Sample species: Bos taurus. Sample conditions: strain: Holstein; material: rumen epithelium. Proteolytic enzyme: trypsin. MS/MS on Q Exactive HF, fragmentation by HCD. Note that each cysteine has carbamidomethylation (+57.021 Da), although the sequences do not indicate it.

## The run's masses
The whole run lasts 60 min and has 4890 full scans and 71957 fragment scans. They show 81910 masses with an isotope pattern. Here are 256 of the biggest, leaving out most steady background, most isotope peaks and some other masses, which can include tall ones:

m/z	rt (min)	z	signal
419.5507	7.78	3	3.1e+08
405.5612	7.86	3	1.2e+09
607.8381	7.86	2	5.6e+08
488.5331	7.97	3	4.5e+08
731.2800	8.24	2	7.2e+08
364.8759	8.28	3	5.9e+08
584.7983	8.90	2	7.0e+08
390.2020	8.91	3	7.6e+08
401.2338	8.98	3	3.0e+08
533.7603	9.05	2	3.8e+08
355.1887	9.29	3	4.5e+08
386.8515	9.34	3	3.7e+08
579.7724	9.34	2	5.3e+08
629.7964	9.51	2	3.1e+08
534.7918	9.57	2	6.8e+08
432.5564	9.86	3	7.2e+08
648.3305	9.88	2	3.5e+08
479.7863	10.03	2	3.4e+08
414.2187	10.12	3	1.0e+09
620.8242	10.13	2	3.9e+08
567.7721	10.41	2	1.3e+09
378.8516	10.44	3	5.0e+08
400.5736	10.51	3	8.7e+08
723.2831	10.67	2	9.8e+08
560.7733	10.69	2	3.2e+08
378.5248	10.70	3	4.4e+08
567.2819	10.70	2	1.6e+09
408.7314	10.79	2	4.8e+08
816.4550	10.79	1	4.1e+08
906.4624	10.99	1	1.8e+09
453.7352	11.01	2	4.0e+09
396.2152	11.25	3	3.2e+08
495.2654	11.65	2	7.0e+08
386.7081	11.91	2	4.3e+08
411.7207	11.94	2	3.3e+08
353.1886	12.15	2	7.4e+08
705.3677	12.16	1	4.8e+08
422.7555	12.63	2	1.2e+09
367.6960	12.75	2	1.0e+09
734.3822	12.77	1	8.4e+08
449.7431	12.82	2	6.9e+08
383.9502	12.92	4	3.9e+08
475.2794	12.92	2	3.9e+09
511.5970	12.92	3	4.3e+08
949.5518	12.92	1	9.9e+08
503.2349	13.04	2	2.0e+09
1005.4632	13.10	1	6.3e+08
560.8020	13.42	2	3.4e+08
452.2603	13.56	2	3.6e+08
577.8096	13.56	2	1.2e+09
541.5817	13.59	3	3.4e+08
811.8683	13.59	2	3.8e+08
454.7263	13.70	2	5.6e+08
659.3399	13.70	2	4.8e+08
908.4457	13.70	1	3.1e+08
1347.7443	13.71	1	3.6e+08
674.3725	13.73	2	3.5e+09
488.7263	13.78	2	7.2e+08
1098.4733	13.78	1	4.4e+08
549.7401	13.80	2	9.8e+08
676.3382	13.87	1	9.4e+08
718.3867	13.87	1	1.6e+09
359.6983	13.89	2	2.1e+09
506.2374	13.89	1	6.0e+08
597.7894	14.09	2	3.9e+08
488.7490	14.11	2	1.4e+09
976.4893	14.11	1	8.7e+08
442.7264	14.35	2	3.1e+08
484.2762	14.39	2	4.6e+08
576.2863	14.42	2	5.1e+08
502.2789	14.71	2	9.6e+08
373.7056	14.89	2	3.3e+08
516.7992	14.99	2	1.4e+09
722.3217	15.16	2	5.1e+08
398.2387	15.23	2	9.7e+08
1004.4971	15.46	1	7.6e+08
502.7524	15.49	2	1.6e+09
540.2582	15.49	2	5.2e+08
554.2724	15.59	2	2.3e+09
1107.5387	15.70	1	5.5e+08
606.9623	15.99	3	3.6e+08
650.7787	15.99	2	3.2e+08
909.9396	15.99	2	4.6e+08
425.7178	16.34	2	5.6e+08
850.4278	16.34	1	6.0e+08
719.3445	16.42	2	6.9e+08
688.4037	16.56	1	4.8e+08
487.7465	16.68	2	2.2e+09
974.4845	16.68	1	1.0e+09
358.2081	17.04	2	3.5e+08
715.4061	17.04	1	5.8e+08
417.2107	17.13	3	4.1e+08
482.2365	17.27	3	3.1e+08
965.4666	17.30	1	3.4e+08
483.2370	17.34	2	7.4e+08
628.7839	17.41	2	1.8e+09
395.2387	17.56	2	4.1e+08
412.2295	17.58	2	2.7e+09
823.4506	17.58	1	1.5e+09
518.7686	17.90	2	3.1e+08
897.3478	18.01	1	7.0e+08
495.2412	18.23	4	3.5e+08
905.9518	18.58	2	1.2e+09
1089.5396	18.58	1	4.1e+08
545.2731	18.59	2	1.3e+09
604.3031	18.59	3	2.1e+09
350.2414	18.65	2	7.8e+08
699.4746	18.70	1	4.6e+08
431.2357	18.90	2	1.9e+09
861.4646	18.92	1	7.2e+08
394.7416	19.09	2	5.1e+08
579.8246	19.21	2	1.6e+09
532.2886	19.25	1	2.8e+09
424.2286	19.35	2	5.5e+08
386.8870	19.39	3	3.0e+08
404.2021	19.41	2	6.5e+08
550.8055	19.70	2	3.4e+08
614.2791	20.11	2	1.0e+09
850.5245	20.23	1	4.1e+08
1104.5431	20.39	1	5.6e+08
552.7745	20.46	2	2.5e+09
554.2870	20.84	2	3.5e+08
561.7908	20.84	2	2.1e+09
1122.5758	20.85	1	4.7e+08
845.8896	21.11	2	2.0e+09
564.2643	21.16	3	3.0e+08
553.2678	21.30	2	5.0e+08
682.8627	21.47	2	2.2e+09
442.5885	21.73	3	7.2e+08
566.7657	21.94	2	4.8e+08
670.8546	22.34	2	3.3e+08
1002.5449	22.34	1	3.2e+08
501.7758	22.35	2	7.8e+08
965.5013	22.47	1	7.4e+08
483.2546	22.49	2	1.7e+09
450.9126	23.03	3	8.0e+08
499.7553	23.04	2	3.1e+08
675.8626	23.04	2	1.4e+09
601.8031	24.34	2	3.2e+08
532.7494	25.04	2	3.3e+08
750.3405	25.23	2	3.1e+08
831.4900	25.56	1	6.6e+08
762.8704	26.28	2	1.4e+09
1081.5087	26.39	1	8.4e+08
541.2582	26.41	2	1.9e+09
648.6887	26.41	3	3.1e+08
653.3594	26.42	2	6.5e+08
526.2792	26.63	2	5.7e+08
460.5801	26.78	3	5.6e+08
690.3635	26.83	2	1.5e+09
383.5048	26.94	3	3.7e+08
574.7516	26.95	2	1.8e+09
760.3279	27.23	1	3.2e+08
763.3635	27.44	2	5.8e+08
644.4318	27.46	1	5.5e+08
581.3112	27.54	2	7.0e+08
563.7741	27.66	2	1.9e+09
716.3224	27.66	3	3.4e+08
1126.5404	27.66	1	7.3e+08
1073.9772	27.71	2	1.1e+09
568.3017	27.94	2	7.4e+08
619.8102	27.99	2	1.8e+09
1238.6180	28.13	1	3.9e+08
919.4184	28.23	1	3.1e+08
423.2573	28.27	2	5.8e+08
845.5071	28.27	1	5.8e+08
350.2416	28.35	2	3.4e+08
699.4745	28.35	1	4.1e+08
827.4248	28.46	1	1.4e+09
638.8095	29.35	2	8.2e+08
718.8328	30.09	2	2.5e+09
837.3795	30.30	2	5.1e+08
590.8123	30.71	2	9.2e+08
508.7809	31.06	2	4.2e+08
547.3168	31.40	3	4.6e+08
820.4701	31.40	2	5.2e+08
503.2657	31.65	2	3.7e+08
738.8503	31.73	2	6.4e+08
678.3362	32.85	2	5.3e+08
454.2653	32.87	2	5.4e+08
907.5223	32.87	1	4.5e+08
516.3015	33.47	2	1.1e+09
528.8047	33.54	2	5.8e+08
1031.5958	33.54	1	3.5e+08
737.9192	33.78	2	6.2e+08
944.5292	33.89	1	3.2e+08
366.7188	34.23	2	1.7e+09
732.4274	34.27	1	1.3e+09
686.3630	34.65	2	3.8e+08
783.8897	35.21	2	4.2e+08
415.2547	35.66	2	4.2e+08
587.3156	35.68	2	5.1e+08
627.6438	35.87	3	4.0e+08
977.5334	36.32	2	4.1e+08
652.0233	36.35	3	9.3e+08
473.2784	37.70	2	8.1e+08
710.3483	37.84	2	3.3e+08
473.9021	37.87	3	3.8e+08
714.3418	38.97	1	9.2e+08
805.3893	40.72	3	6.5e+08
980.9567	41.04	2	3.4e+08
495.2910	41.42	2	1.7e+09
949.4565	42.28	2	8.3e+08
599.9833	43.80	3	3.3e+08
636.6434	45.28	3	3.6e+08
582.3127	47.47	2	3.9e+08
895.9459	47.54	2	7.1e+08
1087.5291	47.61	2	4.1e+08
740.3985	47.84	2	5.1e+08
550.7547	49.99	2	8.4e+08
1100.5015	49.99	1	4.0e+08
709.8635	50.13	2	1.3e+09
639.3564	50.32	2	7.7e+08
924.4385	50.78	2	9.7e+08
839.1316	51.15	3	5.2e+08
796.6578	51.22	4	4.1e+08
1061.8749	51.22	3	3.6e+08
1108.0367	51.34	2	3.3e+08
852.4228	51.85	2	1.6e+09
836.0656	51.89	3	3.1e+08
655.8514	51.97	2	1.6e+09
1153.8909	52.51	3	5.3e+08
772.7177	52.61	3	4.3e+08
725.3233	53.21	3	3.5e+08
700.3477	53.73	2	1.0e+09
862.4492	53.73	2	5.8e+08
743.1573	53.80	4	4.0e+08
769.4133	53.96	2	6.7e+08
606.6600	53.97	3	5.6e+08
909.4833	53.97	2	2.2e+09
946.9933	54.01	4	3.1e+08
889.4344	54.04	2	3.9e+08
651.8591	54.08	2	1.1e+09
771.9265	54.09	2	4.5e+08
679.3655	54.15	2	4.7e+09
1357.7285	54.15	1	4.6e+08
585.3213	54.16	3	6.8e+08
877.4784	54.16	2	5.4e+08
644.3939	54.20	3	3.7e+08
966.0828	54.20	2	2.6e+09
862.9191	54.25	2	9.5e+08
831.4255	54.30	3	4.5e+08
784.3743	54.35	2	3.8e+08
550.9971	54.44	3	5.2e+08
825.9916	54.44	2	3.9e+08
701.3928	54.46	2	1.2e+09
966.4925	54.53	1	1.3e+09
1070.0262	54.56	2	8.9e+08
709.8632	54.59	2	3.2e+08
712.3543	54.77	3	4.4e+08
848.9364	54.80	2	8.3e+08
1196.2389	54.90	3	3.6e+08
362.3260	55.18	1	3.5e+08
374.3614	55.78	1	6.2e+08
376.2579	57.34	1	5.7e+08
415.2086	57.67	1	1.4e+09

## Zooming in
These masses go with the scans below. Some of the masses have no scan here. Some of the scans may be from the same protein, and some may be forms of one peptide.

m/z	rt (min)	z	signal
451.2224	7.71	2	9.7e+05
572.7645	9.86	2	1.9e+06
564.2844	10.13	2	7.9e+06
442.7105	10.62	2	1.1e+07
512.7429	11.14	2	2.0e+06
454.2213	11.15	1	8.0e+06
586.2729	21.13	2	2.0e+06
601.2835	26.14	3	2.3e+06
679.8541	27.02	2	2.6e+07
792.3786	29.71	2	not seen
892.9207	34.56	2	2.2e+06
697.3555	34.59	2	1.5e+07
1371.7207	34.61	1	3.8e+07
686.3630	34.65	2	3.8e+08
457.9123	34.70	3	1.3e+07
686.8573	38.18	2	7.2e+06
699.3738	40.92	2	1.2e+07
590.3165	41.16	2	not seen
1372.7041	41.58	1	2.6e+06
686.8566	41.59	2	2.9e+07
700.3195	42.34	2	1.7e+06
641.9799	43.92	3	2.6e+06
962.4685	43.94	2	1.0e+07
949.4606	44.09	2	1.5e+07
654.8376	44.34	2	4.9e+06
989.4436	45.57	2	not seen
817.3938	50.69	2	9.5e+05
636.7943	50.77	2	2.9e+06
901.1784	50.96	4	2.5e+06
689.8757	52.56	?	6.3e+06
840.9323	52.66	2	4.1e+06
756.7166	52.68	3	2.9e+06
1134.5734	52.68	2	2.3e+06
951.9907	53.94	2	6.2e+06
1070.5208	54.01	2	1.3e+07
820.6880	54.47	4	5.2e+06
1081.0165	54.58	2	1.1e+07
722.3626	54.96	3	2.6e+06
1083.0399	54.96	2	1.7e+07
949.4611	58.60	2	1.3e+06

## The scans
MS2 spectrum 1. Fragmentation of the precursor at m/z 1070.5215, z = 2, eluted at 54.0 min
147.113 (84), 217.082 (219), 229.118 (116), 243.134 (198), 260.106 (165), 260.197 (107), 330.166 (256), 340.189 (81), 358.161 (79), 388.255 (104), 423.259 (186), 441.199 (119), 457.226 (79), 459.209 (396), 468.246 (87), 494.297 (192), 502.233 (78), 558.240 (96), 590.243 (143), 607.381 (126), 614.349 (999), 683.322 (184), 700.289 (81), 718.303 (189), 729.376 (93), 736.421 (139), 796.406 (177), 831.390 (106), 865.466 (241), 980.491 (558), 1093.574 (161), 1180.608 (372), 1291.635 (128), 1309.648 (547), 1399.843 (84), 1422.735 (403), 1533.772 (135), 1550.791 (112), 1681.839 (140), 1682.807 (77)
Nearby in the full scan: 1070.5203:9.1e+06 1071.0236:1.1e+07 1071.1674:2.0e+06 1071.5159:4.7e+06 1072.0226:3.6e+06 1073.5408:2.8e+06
Peak annotations:
147.113  y1
260.197  y2
423.259  y3
494.297  y4
607.381  y5
736.421  y6
865.466  y7
980.491  y8
1093.574  y9
1180.608  y10
1309.648  y11
1422.735  y12
1550.791  y13
1681.839  y14
217.082  b2
330.166  b3
459.209  b4
590.243  b5
718.303  b6
831.390  b7
1291.635  y11-H2O
1533.772  y13-NH3
441.199  b4-H2O
700.289  b6-H2O
229.118  DL internal
243.134  LE internal
260.106  MQ internal
358.161  DLE internal
502.233  LEMQ internal
Peptide: TDLEMQIESLN(+0.98)EELAYLK (prob. 99%)

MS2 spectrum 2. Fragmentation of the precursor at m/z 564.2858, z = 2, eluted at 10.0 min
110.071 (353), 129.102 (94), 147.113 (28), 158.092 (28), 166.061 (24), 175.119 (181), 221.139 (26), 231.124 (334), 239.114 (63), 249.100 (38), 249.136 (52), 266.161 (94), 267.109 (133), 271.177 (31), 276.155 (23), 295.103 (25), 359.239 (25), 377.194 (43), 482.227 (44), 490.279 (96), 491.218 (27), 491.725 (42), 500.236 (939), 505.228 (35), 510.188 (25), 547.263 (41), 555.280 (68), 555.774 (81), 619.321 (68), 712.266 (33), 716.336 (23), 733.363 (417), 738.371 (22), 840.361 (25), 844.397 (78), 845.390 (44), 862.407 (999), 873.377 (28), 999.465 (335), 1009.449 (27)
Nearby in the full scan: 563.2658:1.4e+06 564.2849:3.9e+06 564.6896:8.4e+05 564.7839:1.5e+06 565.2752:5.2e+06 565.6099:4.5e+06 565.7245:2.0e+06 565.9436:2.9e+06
Peak annotations:
175.119  y1
359.239  y3
490.279  y4
619.321  y5
733.363  y6
862.407  y7
999.465  y8
500.236  y8(2+)
266.161  b2
840.361  b7
158.092  y1-NH3
271.177  y2-NH3
716.336  y6-NH3
844.397  y7-H2O
491.725  y8-NH3(2+)
249.136  b2-NH3
377.194  b3-H2O
555.280  prec-H2O(2+)
555.774  prec-NH3(2+)
239.114  HE-CO internal
249.100  HE-H2O internal
267.109  HE internal
110.071  imm H
Peptide: KHENEMALR (prob. 99%)

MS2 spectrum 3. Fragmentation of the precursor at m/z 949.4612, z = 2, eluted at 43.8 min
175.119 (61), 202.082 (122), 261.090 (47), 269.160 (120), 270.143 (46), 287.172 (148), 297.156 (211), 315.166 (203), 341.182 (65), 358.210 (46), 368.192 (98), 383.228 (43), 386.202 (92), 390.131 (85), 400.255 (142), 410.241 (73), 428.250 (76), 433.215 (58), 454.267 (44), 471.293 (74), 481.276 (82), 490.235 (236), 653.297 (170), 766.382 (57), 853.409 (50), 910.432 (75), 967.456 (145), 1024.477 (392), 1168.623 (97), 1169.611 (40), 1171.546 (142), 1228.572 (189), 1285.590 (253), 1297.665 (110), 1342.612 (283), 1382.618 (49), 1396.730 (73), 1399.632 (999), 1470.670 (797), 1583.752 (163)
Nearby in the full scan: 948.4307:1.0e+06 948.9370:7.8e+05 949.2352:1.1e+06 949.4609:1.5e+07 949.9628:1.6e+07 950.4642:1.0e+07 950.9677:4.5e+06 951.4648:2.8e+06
Peak annotations:
175.119  y1
433.215  y5
490.235  y6
653.297  y7
766.382  y8
853.409  y9
910.432  y10
967.456  y11
1024.477  y12
1171.546  y13
1228.572  y14
1285.590  y15
1342.612  y16
1399.632  y17
1470.670  y18
1583.752  y19
202.082  b3
315.166  b4
428.250  b5
1382.618  y17-NH3
297.156  b4-H2O
410.241  b5-H2O
481.276  b6-H2O
287.172  a4
400.255  a5
Peptide: GGSLLAGGGGFGGGSLYGGGGSR (prob. 99%)

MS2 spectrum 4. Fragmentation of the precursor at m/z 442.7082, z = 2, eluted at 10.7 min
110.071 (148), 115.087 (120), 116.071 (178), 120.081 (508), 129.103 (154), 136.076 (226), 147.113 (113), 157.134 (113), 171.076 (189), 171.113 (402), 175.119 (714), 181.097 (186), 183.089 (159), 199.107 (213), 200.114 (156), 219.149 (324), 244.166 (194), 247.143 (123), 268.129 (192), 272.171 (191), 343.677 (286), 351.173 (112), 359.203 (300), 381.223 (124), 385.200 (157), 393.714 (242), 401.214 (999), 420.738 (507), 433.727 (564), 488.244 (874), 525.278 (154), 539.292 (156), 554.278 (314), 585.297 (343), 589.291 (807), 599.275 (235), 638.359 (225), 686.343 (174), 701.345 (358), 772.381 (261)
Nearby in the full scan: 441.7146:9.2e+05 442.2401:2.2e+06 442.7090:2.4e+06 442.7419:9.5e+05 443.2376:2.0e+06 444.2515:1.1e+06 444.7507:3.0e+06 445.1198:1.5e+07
Peak annotations:
175.119  y1
401.214  y3
488.244  y4
589.291  y5
686.343  y6
343.677  y6(2+)
171.076  a2
268.129  a3
Peptide: (-17.03)-QSPTSPER (prob. 99%)

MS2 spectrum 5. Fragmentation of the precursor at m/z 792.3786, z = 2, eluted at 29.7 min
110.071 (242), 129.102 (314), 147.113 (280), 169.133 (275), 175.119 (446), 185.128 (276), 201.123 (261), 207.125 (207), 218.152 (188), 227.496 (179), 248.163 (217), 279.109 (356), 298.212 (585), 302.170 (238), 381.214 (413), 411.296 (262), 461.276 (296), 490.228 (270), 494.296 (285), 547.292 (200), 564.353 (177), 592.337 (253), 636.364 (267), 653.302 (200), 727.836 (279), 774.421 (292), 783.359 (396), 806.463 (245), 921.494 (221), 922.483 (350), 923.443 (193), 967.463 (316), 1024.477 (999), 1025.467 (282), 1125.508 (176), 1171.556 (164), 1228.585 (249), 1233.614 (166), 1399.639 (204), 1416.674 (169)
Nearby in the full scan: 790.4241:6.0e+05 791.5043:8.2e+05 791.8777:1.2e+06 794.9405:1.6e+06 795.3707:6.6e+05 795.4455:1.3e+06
Compared with scan 3, this peptide measures about 314.17 Da lighter. Recurring here: scan 3's y1, y6, y7, y11, y12, y13, y14 and y17.
Peak annotations:
175.119  y1
490.228  y6
653.302  y7
967.463  y11
1024.477  y12
1171.556  y13
1228.585  y14
1399.639  y17
185.128  b2
Peptide: LAGGGGFGGGSLYGGGGSR (prob. 90%)

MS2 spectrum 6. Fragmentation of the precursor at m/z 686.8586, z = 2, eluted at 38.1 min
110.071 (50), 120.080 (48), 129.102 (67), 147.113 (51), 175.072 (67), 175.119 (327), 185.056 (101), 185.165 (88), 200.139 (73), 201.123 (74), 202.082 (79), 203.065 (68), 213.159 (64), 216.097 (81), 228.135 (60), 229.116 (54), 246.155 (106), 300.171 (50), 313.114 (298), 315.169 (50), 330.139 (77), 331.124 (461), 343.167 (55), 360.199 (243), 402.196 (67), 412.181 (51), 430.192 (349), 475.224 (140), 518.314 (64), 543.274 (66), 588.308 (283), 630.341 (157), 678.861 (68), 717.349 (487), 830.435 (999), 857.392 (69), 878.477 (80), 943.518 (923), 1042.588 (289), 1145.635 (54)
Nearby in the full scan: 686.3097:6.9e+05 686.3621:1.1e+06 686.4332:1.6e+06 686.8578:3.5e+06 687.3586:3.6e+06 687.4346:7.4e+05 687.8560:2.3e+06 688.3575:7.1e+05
Peak annotations:
175.119  y1
246.155  y2
360.199  y3
475.224  y4
588.308  y5
717.349  y6
830.435  y7
943.518  y8
1042.588  y9
203.065  b2
331.124  b3
430.192  b4
543.274  b5
185.056  b2-H2O
313.114  b3-H2O
412.181  b4-H2O
175.072  a2
402.196  a4
185.165  VI-CO internal
200.139  QV-CO internal
201.123  ID-CO internal
213.159  VI internal
216.097  SQ internal
228.135  QV internal
229.116  ID internal
Peptide: N(+0.98)SQVILEIDNAR (prob. 95%)

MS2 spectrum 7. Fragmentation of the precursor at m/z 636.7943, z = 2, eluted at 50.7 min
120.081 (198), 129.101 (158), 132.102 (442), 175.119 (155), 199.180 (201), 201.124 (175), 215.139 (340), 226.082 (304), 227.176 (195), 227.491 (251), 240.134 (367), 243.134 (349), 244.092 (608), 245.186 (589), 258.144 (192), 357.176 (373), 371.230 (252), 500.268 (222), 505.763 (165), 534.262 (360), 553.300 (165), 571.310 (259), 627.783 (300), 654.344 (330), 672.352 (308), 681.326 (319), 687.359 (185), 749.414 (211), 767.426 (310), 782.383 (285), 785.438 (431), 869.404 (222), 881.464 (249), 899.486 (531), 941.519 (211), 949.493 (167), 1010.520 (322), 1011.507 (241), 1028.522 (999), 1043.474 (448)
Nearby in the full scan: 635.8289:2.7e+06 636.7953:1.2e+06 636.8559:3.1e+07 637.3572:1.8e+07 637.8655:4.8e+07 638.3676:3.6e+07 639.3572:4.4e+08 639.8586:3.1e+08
Peak annotations:
175.119  y1
534.262  y6
681.326  y7
782.383  y8
869.404  y9
1043.474  y11
627.783  prec-H2O(2+)
120.081  imm F
Peptide: QTSSSTFGGGSTR (prob. 99%)

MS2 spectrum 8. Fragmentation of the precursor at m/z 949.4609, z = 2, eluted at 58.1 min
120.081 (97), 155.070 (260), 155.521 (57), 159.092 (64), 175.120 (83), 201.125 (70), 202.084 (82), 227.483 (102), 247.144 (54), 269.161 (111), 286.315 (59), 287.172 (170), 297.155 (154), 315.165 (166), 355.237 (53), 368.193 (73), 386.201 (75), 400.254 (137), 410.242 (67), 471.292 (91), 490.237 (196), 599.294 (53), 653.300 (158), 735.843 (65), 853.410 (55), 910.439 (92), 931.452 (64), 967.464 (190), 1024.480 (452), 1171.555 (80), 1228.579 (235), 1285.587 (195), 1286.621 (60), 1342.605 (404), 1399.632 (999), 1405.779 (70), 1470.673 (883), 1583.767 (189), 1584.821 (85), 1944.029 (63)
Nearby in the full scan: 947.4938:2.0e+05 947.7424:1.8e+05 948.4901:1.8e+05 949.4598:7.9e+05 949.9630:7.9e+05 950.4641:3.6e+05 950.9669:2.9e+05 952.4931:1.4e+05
Same precursor as scan 3, but 14 min later. Recurring here: that scan's y12, y13, y14, y15, y16, y17, y18 and y19.
Peak annotations:
175.120  y1
490.237  y6
653.300  y7
853.410  y9
910.439  y10
967.464  y11
1024.480  y12
1171.555  y13
1228.579  y14
1285.587  y15
1342.605  y16
1399.632  y17
1470.673  y18
735.843  y18(2+)
1583.767  y19
202.084  b3
315.165  b4
931.452  b12
297.155  b4-H2O
410.242  b5-H2O
287.172  a4
201.125  SL internal
120.081  imm F
Peptide: GGSLLAGGGGFGGGSLYGGGGSR (prob. 99%)

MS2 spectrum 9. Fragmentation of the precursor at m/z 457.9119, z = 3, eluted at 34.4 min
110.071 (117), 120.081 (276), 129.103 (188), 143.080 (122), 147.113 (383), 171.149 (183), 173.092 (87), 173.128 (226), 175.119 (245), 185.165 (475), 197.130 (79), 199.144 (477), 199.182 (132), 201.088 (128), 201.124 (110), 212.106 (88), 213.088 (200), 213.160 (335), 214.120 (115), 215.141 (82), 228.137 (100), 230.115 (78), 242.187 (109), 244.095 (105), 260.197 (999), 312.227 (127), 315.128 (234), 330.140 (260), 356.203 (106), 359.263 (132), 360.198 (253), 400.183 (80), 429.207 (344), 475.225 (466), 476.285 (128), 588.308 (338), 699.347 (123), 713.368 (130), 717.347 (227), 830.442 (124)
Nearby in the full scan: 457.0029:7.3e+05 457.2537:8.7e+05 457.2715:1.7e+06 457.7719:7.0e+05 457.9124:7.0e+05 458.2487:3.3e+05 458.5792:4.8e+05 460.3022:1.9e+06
Compared with scan 6, this peptide measures about 0.99 Da lighter. Recurring here: scan 6's y1, y3, y4, y5, y6 and y7. Moved by the same mass: that scan's b3 to 330.140, b4 to 429.207.
Peak annotations:
175.119  y1
360.198  y3
475.225  y4
588.308  y5
717.347  y6
830.442  y7
330.140  b3
429.207  b4
699.347  y6-H2O
Peptide: NSQVILEIDNAR (prob. 99%)

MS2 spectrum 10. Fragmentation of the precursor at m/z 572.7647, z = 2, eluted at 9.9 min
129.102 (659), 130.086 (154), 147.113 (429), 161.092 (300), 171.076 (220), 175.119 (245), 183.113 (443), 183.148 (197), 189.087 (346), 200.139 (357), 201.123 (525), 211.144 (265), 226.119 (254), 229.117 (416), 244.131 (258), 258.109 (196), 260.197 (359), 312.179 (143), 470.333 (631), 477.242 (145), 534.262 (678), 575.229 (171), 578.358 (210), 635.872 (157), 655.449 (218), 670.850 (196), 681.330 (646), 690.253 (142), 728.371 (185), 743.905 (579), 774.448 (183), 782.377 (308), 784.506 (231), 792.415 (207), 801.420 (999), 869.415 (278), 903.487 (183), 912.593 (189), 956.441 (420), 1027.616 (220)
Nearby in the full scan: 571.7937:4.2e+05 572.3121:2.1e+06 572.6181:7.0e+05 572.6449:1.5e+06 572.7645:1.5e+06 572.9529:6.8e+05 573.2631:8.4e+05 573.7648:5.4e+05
Against scan 7, this peptide measures about 128.06 Da lighter. The peaks in common include scan 7's y1, y6, y7, y8 and y9.
Peak annotations:
175.119  y1
477.242  y5
534.262  y6
681.330  y7
782.377  y8
869.415  y9
956.441  y10
189.087  b2
171.076  b2-H2O
258.109  b3-H2O
161.092  a2
Peptide: TSSSTFGGGSTR (prob. 99%)

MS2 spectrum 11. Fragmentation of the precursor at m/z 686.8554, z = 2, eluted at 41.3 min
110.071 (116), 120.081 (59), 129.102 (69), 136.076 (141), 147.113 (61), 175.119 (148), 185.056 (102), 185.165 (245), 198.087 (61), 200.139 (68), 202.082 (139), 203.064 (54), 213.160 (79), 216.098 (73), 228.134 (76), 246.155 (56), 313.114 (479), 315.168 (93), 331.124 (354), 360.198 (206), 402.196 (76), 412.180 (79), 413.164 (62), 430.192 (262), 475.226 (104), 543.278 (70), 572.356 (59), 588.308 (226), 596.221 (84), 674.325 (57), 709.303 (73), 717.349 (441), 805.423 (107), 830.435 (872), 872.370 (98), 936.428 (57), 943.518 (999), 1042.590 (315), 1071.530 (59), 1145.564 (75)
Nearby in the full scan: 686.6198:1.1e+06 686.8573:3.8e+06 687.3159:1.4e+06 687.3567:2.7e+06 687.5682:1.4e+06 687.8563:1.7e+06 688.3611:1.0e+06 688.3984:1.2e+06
The same precursor as scan 6, but 3 min later. Shared peaks include that scan's y2, y3, y4, y5, y6, y7, y8 and y9.
Peak annotations:
175.119  y1
246.155  y2
360.198  y3
475.226  y4
588.308  y5
717.349  y6
830.435  y7
943.518  y8
1042.590  y9
203.064  b2
331.124  b3
430.192  b4
543.278  b5
185.056  b2-H2O
313.114  b3-H2O
412.180  b4-H2O
413.164  b4-NH3
402.196  a4
185.165  VI-CO internal
198.087  SQ-H2O internal
200.139  QV-CO internal
213.160  VI internal
216.098  SQ internal
228.134  QV internal
315.168  SQV internal
Peptide: N(+0.98)SQVILEIDNAR (prob. 85%); alternatively NSQ(+0.98)VILEIDNAR (prob. 15%)
These differ only in where the modification sits.

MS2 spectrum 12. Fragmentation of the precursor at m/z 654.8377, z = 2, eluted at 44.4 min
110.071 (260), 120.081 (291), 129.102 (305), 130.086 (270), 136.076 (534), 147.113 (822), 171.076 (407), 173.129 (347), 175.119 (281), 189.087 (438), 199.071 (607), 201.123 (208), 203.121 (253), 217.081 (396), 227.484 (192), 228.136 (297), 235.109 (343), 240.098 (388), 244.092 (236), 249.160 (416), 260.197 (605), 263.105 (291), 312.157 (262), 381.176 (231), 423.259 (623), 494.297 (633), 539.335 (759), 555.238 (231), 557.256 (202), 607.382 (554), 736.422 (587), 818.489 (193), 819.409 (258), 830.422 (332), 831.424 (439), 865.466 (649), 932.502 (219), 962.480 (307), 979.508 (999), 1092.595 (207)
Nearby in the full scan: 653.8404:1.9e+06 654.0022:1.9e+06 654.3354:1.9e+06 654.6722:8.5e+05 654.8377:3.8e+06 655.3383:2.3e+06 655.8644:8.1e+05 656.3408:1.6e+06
Against scan 1, the neutral mass is about 831.37 Da lighter. Recurring here: scan 1's y1, y2, y3, y4, y5, y6 and y7.
Peak annotations:
147.113  y1
260.197  y2
423.259  y3
494.297  y4
607.382  y5
736.422  y6
865.466  y7
979.508  y8
1092.595  y9
217.081  b2
129.102  y1-H2O
130.086  y1-NH3
962.480  y8-NH3
199.071  b2-H2O
312.157  b3-H2O
555.238  b5-H2O
189.087  a2
173.129  SL-CO internal
201.123  SL internal
228.136  LN internal
235.109  AY internal
244.092  NE internal
136.076  imm Y
Peptide: ESLNEELAYLK (prob. 99%)

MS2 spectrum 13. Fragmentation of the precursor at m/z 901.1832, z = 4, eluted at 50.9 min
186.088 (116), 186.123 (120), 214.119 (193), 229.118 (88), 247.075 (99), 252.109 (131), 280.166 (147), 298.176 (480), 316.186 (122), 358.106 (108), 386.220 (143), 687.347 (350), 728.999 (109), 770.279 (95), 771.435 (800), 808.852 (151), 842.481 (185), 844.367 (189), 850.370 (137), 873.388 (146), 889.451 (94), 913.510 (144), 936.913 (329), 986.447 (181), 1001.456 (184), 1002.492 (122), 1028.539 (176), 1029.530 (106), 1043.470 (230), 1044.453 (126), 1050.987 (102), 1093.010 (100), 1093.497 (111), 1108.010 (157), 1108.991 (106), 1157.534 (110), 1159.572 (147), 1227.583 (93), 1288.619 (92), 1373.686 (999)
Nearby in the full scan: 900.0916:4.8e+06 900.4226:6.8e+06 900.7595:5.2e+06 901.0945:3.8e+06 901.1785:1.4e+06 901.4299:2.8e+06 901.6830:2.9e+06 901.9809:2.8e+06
Peak annotations:
771.435  y7
386.220  y7(2+)
842.481  y8
913.510  y9
1028.539  y10
1159.572  y11
1288.619  y12
873.388  b14(2+)
1001.456  b17(2+)
1050.987  b18(2+)
1108.010  b19(2+)
1157.534  b20(2+)
186.123  y3-H2O(2+)
Peptide: KN(+0.98)HEEEMKEFSNQLAGQVNVEMDAAPAVDLTR (prob. 40%); alternatively KNHEEEMKEFSN(+0.98)QLAGQVNVEMDAAPAVDLTR (prob. 35%); alternatively KNHEEEMKEFSNQ(+0.98)LAGQVNVEMDAAPAVDLTR (prob. 5%); alternatively anything else (prob. 20%)
These differ only in where the modification sits.

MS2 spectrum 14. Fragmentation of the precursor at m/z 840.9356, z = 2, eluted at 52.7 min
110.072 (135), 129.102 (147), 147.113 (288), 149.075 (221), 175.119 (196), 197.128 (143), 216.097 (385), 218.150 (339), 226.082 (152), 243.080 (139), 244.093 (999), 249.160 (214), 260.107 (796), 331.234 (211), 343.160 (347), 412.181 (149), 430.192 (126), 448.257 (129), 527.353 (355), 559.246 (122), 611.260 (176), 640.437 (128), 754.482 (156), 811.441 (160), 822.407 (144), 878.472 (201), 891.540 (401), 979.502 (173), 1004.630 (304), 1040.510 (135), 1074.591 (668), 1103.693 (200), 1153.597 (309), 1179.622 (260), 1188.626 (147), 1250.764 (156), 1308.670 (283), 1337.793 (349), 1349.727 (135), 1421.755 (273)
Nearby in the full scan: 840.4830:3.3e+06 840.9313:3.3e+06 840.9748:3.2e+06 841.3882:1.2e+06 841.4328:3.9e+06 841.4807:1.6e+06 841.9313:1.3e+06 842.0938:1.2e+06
Peak annotations:
147.113  y1
979.502  y8
1179.622  y10
1308.670  y11
1421.755  y12
260.107  b2
129.102  y1-H2O
1074.591  y9-H2O
243.080  b2-NH3
Peptide: MQIESLNEELAYLK (prob. 85%); alternatively anything else (prob. 15%)

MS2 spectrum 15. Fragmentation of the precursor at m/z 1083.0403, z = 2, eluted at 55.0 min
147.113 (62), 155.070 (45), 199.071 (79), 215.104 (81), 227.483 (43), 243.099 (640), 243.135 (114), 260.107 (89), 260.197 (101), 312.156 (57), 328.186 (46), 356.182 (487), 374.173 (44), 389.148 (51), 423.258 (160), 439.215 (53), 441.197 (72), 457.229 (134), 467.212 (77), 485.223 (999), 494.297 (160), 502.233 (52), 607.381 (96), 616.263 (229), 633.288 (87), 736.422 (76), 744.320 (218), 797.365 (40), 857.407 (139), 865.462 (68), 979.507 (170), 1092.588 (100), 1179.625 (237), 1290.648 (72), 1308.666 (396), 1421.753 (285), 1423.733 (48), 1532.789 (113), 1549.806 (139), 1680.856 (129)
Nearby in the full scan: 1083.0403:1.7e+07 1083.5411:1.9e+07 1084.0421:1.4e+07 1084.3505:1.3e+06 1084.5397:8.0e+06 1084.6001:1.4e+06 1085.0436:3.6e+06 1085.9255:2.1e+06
Against scan 1, the neutral mass is about 25.04 Da heavier. The peaks in common include that scan's y1, y2, y3, y4, y5, y6 and y7.
Peak annotations:
147.113  y1
260.197  y2
423.258  y3
494.297  y4
607.381  y5
736.422  y6
865.462  y7
979.507  y8
1092.588  y9
1179.625  y10
1308.666  y11
1421.753  y12
1549.806  y13
1680.856  y14
243.099  b2
356.182  b3
485.223  b4
616.263  b5
744.320  b6
857.407  b7
1290.648  y11-H2O
1532.789  y13-NH3
467.212  b4-H2O
215.104  a2
328.186  a3
457.229  a4
243.135  LE internal
260.107  MQ internal
374.173  LEM internal
389.148  EMQ internal
502.233  LEMQ internal
Peptide: (+26.02)-TDLEMQIESLNEELAYLK (prob. 90%)

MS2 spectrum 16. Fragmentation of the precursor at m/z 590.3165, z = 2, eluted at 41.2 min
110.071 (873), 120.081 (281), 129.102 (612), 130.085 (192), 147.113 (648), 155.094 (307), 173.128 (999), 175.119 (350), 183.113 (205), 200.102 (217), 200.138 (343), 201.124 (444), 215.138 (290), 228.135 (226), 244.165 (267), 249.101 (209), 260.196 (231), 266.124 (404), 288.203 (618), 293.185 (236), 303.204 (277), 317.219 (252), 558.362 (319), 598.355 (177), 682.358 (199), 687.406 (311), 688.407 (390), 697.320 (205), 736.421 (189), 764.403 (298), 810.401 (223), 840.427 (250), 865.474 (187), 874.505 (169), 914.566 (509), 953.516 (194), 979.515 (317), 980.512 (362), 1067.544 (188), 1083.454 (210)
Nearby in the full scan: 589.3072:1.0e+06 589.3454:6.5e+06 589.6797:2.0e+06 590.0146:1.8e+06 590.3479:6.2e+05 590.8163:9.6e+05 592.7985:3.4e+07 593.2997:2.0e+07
Against scan 12, this peptide measures about 129.04 Da lighter. Recurring here: that scan's y1, y2, y6, y7 and y8.
Peak annotations:
147.113  y1
260.196  y2
736.421  y6
865.474  y7
979.515  y8
201.124  b2
129.102  y1-H2O
130.085  y1-NH3
183.113  b2-H2O
173.128  a2
980.512  y8+i
Peptide: SLNEELAYLK (prob. 99%)

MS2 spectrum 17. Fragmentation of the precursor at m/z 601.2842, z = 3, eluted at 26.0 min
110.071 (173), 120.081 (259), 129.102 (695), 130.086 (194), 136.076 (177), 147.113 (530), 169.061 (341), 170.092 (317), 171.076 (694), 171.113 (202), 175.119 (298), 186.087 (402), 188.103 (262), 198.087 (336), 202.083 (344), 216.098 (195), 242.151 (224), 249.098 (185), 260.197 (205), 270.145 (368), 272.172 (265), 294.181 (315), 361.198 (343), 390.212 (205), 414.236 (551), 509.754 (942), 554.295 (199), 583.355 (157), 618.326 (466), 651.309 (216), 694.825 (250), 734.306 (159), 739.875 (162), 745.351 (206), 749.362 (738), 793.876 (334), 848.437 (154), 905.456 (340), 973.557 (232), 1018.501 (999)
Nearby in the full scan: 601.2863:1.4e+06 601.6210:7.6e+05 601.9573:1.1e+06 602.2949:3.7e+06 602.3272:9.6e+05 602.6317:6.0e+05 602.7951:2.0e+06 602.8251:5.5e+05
Peak annotations:
147.113  y1
294.181  y2
554.295  y4
651.309  y10(2+)
694.825  y11(2+)
745.351  y12(2+)
793.876  y13(2+)
216.098  b2
129.102  y1-H2O
130.086  y1-NH3
198.087  b2-H2O
188.103  a2
120.081  imm F
136.076  imm Y
Peptide: QSPTSPERDYSPYFK (prob. 99%)

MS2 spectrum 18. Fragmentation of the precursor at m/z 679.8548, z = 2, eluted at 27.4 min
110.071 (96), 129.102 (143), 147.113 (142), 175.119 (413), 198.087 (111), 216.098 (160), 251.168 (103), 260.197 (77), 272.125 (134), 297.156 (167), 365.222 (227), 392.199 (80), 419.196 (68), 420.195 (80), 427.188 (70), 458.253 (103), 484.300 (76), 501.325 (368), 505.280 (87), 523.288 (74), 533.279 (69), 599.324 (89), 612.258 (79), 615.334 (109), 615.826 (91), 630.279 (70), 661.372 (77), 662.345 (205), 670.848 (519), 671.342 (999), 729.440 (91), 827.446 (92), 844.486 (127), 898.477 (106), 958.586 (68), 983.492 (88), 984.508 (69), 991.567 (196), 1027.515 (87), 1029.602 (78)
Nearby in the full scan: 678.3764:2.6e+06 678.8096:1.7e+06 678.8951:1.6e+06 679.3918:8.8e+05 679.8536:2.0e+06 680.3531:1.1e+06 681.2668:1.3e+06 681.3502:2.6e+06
Peak annotations:
175.119  y1
501.325  y4
729.440  y6
365.222  y6(2+)
458.253  y8(2+)
615.826  y11(2+)
216.098  b2
630.279  b6
484.300  y4-NH3
599.324  y5-NH3
827.446  y7-NH3
898.477  y8-NH3
1027.515  y9-NH3
198.087  b2-H2O
297.156  b3-H2O
427.188  b4-NH3
612.258  b6-H2O
670.848  prec-H2O(2+)
671.342  prec-NH3(2+)
Peptide: QSVEADIN(+0.98)GLRR (prob. 90%)

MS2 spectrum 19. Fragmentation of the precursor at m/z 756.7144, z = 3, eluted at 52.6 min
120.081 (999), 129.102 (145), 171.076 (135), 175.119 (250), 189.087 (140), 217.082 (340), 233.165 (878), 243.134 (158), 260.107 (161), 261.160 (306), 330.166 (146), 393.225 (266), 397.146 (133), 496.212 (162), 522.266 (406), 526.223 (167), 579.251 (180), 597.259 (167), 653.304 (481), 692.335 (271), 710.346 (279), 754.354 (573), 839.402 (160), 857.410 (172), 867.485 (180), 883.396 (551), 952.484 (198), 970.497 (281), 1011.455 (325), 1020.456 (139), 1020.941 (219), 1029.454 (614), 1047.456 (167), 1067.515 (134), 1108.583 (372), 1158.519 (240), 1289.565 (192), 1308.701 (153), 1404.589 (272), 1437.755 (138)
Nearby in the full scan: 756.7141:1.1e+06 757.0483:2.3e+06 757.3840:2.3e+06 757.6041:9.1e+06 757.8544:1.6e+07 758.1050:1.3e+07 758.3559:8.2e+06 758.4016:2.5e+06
Relative to scan 1, this peptide measures about 128.09 Da heavier. The peaks in common include scan 1's b2 and b3. Shifted by that mass: that scan's y8 to 1108.583 (y9 here), y10 to 1308.701 (y11 here), y11 to 1437.755 (y12 here).
Peak annotations:
1108.583  y9
1308.701  y11
1437.755  y12
217.082  b2
330.166  b3
1047.456  b9
129.102  y1-H2O
1029.454  b9-H2O
189.087  a2
Peptide: TDLEMQIESLN(+0.98)EELAYLKK (prob. 75%); alternatively anything else (prob. 25%)

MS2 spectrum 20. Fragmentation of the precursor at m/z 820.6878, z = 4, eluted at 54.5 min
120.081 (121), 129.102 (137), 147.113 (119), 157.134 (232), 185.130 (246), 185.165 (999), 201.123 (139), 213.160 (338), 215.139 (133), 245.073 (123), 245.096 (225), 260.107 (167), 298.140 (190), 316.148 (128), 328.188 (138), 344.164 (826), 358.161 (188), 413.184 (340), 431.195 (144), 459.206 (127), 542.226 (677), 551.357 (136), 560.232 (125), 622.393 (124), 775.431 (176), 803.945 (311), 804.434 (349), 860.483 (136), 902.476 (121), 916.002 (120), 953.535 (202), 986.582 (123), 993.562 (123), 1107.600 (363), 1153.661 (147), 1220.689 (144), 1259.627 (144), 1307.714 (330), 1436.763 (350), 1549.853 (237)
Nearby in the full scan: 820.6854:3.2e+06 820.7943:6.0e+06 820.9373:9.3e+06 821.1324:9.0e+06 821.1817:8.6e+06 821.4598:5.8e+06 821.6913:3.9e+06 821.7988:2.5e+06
Peak annotations:
147.113  y1
551.357  y4
622.393  y5
993.562  y8
1107.600  y9
1220.689  y10
1307.714  y11
1436.763  y12
1549.853  y13
775.431  y13(2+)
213.160  b2
328.188  b3
129.102  y1-H2O
185.165  a2
358.161  LDE internal
459.206  DELT internal
Peptide: VLDELTLTKTDLEMQIESLNEELAYLKK (prob. 90%)

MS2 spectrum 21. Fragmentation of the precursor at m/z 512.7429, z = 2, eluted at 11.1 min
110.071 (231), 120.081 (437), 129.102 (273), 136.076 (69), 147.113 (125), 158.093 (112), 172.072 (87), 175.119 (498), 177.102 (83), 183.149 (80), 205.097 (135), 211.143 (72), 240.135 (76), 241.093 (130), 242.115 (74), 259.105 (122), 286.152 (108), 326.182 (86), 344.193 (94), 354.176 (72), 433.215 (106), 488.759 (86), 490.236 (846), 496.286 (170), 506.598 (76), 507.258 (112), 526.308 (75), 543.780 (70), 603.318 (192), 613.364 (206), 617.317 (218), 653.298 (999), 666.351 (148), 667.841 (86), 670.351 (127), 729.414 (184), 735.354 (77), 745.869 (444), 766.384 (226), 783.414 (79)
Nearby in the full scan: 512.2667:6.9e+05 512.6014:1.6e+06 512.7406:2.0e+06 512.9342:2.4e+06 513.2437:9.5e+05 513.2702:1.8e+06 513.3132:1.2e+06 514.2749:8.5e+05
Against scan 5, this peptide measures about 559.27 Da lighter. The peaks in common include that scan's y1, y6 and y7.
Peak annotations:
175.119  y1
433.215  y5
490.236  y6
653.298  y7
766.384  y8
172.072  b3
259.105  b4
158.093  y1-NH3
241.093  b4-H2O
354.176  b5-H2O
136.076  imm Y
Peptide: GGGSLYGGGGSR (prob. 99%)

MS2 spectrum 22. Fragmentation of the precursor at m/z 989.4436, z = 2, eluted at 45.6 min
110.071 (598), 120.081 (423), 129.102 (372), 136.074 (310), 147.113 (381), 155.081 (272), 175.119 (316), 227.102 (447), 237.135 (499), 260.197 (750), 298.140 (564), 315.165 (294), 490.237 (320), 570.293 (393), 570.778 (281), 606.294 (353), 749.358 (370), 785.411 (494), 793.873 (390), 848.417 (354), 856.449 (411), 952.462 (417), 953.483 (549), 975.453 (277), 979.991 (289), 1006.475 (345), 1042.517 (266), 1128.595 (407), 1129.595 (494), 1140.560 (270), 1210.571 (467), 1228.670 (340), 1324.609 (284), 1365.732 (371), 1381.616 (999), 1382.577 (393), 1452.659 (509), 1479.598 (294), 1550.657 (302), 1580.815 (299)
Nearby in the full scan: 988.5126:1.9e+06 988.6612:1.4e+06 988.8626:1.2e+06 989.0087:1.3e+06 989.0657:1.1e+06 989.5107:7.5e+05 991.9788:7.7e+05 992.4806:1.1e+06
Against scan 3, this peptide measures about 79.96 Da heavier. The peaks in common include scan 3's b4, y1 and y6. Shifted by that mass: that scan's y17 to 1479.598.
Peak annotations:
175.119  y1
490.237  y6
1479.598  y17
315.165  b4
749.358  y8-NH3
1006.475  y12-H3PO4
1324.609  y16-H3PO4
1381.616  y17-H3PO4
1452.659  y18-H3PO4
120.081  imm F
136.074  imm Y
Peptide: GGSLLAGGGGFGGGS(+79.97)LYGGGGSR (prob. 75%); alternatively anything else (prob. 25%)

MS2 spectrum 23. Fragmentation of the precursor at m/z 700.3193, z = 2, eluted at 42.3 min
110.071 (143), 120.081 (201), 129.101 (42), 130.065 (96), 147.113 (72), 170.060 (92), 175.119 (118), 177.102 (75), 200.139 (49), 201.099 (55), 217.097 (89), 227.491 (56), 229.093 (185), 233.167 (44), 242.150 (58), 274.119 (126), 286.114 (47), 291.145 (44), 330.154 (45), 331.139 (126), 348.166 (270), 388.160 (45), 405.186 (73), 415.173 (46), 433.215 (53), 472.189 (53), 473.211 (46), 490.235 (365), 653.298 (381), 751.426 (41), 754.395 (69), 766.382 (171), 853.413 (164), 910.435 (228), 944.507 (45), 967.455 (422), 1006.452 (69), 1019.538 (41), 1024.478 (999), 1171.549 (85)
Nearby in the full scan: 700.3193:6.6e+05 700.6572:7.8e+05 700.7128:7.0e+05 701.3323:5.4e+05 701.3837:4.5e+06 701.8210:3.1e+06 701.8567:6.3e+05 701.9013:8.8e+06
Against scan 5, the neutral mass is about 184.12 Da lighter. Recurring here: that scan's y1, y6, y7, y11, y12 and y13.
Peak annotations:
175.119  y1
433.215  y5
490.235  y6
653.298  y7
766.382  y8
853.413  y9
910.435  y10
967.455  y11
1024.478  y12
1171.549  y13
229.093  b4
473.211  y6-NH3
415.173  b6-H2O
472.189  b7-H2O
201.099  a4
120.081  imm F
Peptide: GGGGFGGGSLYGGGGSR (prob. 99%)

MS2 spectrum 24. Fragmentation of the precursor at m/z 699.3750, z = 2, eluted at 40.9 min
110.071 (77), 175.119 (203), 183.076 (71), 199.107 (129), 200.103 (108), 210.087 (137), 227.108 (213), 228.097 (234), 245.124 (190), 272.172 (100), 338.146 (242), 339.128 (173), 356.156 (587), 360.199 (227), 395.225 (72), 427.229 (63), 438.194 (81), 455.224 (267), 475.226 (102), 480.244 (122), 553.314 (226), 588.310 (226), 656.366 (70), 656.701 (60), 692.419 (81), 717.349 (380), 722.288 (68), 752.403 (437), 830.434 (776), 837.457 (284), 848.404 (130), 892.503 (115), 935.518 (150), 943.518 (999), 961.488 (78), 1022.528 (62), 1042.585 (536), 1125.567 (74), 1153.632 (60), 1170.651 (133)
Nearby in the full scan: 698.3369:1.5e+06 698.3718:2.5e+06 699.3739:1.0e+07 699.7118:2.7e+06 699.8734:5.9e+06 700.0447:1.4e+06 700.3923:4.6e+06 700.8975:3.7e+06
Against scan 9, this peptide measures about 26.02 Da heavier. Shared peaks include that scan's y1, y3, y4, y5, y6 and y7. Moved by the same mass: scan 9's b3 to 356.156, b4 to 455.224.
Peak annotations:
175.119  y1
360.199  y3
475.226  y4
588.310  y5
717.349  y6
830.434  y7
943.518  y8
1042.585  y9
1170.651  y10
228.097  b2
356.156  b3
455.224  b4
210.087  b2-H2O
338.146  b3-H2O
339.128  b3-NH3
438.194  b4-NH3
200.103  a2
427.229  a4
Peptide: (+26.02)-NSQVILEIDNAR (prob. 80%); alternatively anything else (prob. 20%)

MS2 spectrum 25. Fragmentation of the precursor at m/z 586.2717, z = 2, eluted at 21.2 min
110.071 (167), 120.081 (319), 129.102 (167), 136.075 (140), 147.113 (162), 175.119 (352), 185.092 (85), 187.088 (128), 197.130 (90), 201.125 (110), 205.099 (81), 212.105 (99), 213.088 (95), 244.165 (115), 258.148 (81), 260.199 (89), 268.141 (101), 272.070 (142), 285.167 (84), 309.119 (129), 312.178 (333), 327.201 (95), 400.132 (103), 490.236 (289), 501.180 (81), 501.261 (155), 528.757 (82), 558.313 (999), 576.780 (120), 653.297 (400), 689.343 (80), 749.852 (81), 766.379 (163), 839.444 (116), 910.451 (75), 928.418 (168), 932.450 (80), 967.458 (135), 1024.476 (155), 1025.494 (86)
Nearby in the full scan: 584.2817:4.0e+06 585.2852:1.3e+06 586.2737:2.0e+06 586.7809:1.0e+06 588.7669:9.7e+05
Against scan 21, the neutral mass is about 147.06 Da heavier. Recurring here: scan 21's y1, y6, y7 and y8.
Peak annotations:
175.119  y1
490.236  y6
653.297  y7
766.379  y8
910.451  y10
967.458  y11
1024.476  y12
205.099  b2
187.088  b2-H2O
120.081  imm F
136.075  imm Y
Peptide: FGGGSLYGGGGSR (prob. 90%)

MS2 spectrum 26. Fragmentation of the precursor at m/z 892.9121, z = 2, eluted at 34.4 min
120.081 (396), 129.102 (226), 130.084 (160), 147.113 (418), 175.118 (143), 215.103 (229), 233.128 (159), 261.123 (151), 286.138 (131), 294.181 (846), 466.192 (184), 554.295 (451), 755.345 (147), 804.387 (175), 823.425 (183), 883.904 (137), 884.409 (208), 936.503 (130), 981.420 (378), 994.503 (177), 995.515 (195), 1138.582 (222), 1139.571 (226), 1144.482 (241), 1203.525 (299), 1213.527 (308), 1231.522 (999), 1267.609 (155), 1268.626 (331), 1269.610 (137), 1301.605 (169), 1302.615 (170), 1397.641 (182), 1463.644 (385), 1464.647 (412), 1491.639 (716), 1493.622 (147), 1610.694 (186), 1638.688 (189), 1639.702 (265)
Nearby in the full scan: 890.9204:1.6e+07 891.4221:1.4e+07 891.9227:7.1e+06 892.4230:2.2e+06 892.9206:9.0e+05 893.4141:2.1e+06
Compared with scan 17, this peptide measures about 17.02 Da lighter. Shared peaks include scan 17's y1, y2 and y4.
Peak annotations:
147.113  y1
294.181  y2
554.295  y4
804.387  y6
1301.605  y10
981.420  b9
1144.482  b10
1231.522  b11
1491.639  b13
1638.688  b14
129.102  y1-H2O
130.084  y1-NH3
466.192  b5-H2O
1213.527  b11-H2O
1203.525  a11
1463.644  a13
1610.694  a14
883.904  prec-H2O(2+)
884.409  prec-NH3(2+)
233.128  PY-CO internal
261.123  PY internal
286.138  SPT internal
120.081  imm F
1302.615  y10+i
1464.647  a13+i
1639.702  b14+i
Peptide: (-17.03)-QSPTSPERDYSPYFK (prob. 90%)

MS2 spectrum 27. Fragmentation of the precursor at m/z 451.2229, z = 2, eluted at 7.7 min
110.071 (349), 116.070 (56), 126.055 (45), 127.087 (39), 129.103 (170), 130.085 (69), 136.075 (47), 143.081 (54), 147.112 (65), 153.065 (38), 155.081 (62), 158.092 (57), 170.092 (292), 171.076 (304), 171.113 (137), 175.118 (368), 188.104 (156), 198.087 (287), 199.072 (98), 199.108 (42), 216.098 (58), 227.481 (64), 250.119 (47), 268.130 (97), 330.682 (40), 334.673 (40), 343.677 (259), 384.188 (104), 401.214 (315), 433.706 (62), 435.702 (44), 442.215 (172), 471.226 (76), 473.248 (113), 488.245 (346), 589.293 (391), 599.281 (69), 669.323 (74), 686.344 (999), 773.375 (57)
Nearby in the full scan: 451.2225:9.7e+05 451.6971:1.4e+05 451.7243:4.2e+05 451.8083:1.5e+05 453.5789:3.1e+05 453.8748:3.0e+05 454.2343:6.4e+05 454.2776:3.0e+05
Compared with scan 4, the neutral mass is about 17.03 Da heavier. The peaks in common include scan 4's y1, y3, y4, y5, y6 and y6(2+).
Peak annotations:
175.118  y1
401.214  y3
488.245  y4
589.293  y5
686.344  y6
343.677  y6(2+)
773.375  y7
216.098  b2
158.092  y1-NH3
384.188  y3-NH3
669.323  y6-NH3
334.673  y6-H2O(2+)
198.087  b2-H2O
199.072  b2-NH3
188.104  a2
442.215  prec-H2O(2+)
171.113  PT-CO internal
199.108  PT internal
Peptide: QSPTSPER (prob. 99%)

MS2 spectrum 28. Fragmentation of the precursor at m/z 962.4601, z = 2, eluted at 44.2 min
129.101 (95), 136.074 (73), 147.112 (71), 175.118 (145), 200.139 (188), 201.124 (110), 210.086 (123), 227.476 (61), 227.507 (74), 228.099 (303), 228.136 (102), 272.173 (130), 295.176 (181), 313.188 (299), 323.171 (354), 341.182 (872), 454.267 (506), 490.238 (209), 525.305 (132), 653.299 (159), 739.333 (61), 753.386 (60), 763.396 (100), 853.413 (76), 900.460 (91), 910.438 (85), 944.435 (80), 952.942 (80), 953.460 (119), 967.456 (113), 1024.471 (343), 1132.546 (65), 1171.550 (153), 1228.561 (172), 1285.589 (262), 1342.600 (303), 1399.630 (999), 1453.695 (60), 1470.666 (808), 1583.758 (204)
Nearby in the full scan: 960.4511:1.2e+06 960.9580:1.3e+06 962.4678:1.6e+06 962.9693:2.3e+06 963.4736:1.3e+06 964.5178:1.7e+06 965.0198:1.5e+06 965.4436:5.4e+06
Relative to scan 3, this peptide measures about 26.00 Da heavier. Shared peaks include that scan's y12, y13, y14, y15, y16, y17, y18 and y19.
Peak annotations:
175.118  y1
490.238  y6
653.299  y7
853.413  y9
910.438  y10
967.456  y11
1024.471  y12
1171.550  y13
1228.561  y14
1285.589  y15
1342.600  y16
1399.630  y17
1470.666  y18
1583.758  y19
228.099  b3
341.182  b4
454.267  b5
525.305  b6
753.386  b10
900.460  b11
210.086  b3-H2O
323.171  b4-H2O
313.188  a4
953.460  prec-H2O(2+)
201.124  SL internal
136.074  imm Y
Peptide: (+26.02)-GGSLLAGGGGFGGGSLYGGGGSR (prob. 90%)

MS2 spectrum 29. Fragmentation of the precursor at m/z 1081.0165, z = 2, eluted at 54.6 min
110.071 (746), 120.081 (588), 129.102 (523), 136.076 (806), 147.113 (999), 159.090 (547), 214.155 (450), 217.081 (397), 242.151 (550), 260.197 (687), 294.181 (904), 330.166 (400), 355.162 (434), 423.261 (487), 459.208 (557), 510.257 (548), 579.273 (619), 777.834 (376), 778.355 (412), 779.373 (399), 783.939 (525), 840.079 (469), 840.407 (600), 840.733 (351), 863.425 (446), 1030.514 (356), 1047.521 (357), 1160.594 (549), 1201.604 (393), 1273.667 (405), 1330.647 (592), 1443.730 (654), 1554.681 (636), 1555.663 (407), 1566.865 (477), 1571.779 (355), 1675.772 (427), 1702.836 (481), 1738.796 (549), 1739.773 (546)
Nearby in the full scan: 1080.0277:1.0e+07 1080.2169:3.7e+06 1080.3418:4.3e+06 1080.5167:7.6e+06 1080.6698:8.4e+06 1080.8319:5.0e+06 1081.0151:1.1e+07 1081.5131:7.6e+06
Against scan 15, the neutral mass is about 4.05 Da lighter. Recurring here: that scan's y1, y2 and y3.
Peak annotations:
147.113  y1
260.197  y2
423.261  y3
1201.604  y10
1330.647  y11
1443.730  y12
1571.779  y13
1702.836  y14
1030.514  y17(2+)
217.081  b2
330.166  b3
459.208  b4
1554.681  b13
1738.796  b15
129.102  y1-H2O
136.076  imm Y
Peptide: TDLEMQIESLNEELAYLK + a sodium ion in place of a proton (+21.982 Da) (site open) (prob. 90%)

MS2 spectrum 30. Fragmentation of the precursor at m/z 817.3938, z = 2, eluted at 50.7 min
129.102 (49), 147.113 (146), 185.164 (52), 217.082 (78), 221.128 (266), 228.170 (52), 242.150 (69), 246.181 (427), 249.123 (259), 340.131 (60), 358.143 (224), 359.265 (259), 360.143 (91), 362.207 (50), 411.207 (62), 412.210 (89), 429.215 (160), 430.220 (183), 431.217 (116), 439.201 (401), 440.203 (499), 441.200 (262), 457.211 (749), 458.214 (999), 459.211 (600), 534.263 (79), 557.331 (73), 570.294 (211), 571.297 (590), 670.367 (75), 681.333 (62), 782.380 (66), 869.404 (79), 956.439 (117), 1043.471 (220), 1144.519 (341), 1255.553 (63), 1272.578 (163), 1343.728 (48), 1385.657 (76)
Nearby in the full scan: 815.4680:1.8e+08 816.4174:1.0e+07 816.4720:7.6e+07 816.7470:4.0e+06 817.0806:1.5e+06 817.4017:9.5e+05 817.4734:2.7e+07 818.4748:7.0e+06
Relative to scan 7, the neutral mass is about 361.20 Da heavier. Recurring here: that scan's y6, y7, y8, y9 and y11.
Peak annotations:
534.263  y6
681.333  y7
782.380  y8
869.404  y9
956.439  y10
1043.471  y11
1144.519  y12
1272.578  y13
1385.657  y14
249.123  b2
362.207  b3
1255.553  y13-NH3
221.128  a2
Peptide: TFLQTSSSTFGGGSTR (prob. 99%)

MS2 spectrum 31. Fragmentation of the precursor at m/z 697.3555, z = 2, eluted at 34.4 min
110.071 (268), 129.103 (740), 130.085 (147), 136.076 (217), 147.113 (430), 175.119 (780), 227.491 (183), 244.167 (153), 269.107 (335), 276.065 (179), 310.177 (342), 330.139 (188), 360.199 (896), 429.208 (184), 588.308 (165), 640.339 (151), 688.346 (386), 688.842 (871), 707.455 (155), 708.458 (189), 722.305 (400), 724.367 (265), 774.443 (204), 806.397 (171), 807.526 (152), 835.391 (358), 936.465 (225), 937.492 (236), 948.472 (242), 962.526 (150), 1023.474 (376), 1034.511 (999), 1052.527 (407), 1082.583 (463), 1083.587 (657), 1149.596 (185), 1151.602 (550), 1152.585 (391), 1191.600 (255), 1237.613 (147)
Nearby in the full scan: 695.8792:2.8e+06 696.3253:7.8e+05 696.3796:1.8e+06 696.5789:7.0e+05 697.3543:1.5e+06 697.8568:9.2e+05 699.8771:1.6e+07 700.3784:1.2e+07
Relative to scan 9, this peptide measures about 21.98 Da heavier. Recurring here: that scan's b3, b4, y1, y3 and y5.
Peak annotations:
175.119  y1
360.199  y3
588.308  y5
640.339  y11(2+)
330.139  b3
429.208  b4
806.397  b7
1034.511  b9
722.305  y6-NH3
835.391  y7-NH3
948.472  y8-NH3
688.346  prec-H2O(2+)
688.842  prec-NH3(2+)
Peptide: NSQVILEIDNAR with a sodium ion in place of a proton (+21.982 Da) (unlocalised) (prob. 90%)

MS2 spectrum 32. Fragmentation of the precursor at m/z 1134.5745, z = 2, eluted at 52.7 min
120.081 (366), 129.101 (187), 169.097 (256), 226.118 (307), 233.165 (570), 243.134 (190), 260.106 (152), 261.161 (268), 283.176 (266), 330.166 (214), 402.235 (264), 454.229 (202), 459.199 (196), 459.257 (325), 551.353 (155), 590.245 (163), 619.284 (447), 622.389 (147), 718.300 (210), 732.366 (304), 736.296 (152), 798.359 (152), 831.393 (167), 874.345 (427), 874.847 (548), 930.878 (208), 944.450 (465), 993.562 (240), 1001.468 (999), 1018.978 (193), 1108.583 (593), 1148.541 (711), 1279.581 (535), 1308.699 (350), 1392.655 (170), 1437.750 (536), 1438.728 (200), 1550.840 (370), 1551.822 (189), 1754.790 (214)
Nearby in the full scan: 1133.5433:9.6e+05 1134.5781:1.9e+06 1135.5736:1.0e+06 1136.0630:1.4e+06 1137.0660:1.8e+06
Against scan 1, the neutral mass is about 128.11 Da heavier. The peaks in common include that scan's b3, b5, b6 and b7. Shifted by that mass: scan 1's y3 to 551.353 (y4 here), y4 to 622.389 (y5 here), y7 to 993.562 (y8 here), y8 to 1108.583 (y9 here), y10 to 1308.699 (y11 here).
Peak annotations:
551.353  y4
622.389  y5
993.562  y8
1108.583  y9
1308.699  y11
1437.750  y12
1550.840  y13
330.166  b3
590.245  b5
718.300  b6
831.393  b7
129.101  y1-H2O
Peptide: TDLEMQIESLN(+0.98)EELAYLKK (prob. 99%)

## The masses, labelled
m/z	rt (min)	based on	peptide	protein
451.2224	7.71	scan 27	QSPTSPER	KRT15
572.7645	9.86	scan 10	TSSSTFGGGSTR	KRT15
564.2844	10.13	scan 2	KHENEMALR	KRT15
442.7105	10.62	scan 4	(-17.03)-QSPTSPER	KRT15
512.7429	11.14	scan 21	GGGSLYGGGGSR	KRT15
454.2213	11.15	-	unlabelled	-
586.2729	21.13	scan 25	FGGGSLYGGGGSR	KRT15
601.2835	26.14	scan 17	QSPTSPERDYSPYFK	KRT15
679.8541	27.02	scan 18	QSVEADIN(+0.98)GLRR	KRT15
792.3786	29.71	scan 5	LAGGGGFGGGSLYGGGGSR	KRT15
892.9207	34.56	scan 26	(-17.03)-QSPTSPERDYSPYFK	KRT15
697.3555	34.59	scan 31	NSQVILEIDNAR with a sodium ion in place of a proton (+21.982 Da); the site is not settled	KRT15
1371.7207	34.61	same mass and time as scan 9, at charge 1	NSQVILEIDNAR	KRT15
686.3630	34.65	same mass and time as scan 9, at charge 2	NSQVILEIDNAR	KRT15
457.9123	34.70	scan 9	NSQVILEIDNAR	KRT15
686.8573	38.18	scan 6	N(+0.98)SQVILEIDNAR	KRT15
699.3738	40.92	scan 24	(+26.02)-NSQVILEIDNAR (uncertain)	KRT15, if the peptide is right
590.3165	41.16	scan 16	SLNEELAYLK	KRT15
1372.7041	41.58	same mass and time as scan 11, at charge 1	N(+0.98)SQVILEIDNAR (site uncertain)	KRT15
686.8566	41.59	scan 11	N(+0.98)SQVILEIDNAR (site uncertain)	KRT15
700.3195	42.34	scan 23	GGGGFGGGSLYGGGGSR	KRT15
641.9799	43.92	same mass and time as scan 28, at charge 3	(+26.02)-GGSLLAGGGGFGGGSLYGGGGSR	KRT15
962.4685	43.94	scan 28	(+26.02)-GGSLLAGGGGFGGGSLYGGGGSR	KRT15
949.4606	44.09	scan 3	GGSLLAGGGGFGGGSLYGGGGSR	KRT15
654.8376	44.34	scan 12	ESLNEELAYLK	KRT15
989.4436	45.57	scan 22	GGSLLAGGGGFGGGS(+79.97)LYGGGGSR (uncertain)	KRT15, if the peptide is right
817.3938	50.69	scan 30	TFLQTSSSTFGGGSTR	KRT15
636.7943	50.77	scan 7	QTSSSTFGGGSTR	KRT15
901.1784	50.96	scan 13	KN(+0.98)HEEEMKEFSNQLAGQVNVEMDAAPAVDLTR (only a guess)	KRT15, if the peptide is right
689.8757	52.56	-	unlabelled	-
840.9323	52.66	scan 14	MQIESLNEELAYLK	KRT15
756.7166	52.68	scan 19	TDLEMQIESLN(+0.98)EELAYLKK (uncertain)	KRT15, if the peptide is right
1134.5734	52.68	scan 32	TDLEMQIESLN(+0.98)EELAYLKK	KRT15
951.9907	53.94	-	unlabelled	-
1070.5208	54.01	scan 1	TDLEMQIESLN(+0.98)EELAYLK	KRT15
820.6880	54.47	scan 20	VLDELTLTKTDLEMQIESLNEELAYLKK	KRT15
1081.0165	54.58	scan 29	TDLEMQIESLNEELAYLK + a sodium ion in place of a proton (+21.982 Da) (site open)	KRT15
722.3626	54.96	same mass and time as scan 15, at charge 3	(+26.02)-TDLEMQIESLNEELAYLK	KRT15
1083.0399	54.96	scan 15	(+26.02)-TDLEMQIESLNEELAYLK	KRT15
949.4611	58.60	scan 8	GGSLLAGGGGFGGGSLYGGGGSR	KRT15

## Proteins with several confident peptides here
- Scans 1, 2, 3, 4, 5, 6, 7, 8, 9, 10, 11, 12, 14, 15, 16, 17, 18, 20, 21, 23, 25, 26, 27, 28, 29, 30, 31 and 32: 19 peptides of KRT15 protein (KRT15, Q17QL7). These scans cover residues 4-42, 142-156, 172-183 and 192-240 of its 453 residues. Scans 13, 19, 22 and 24 may belong here too.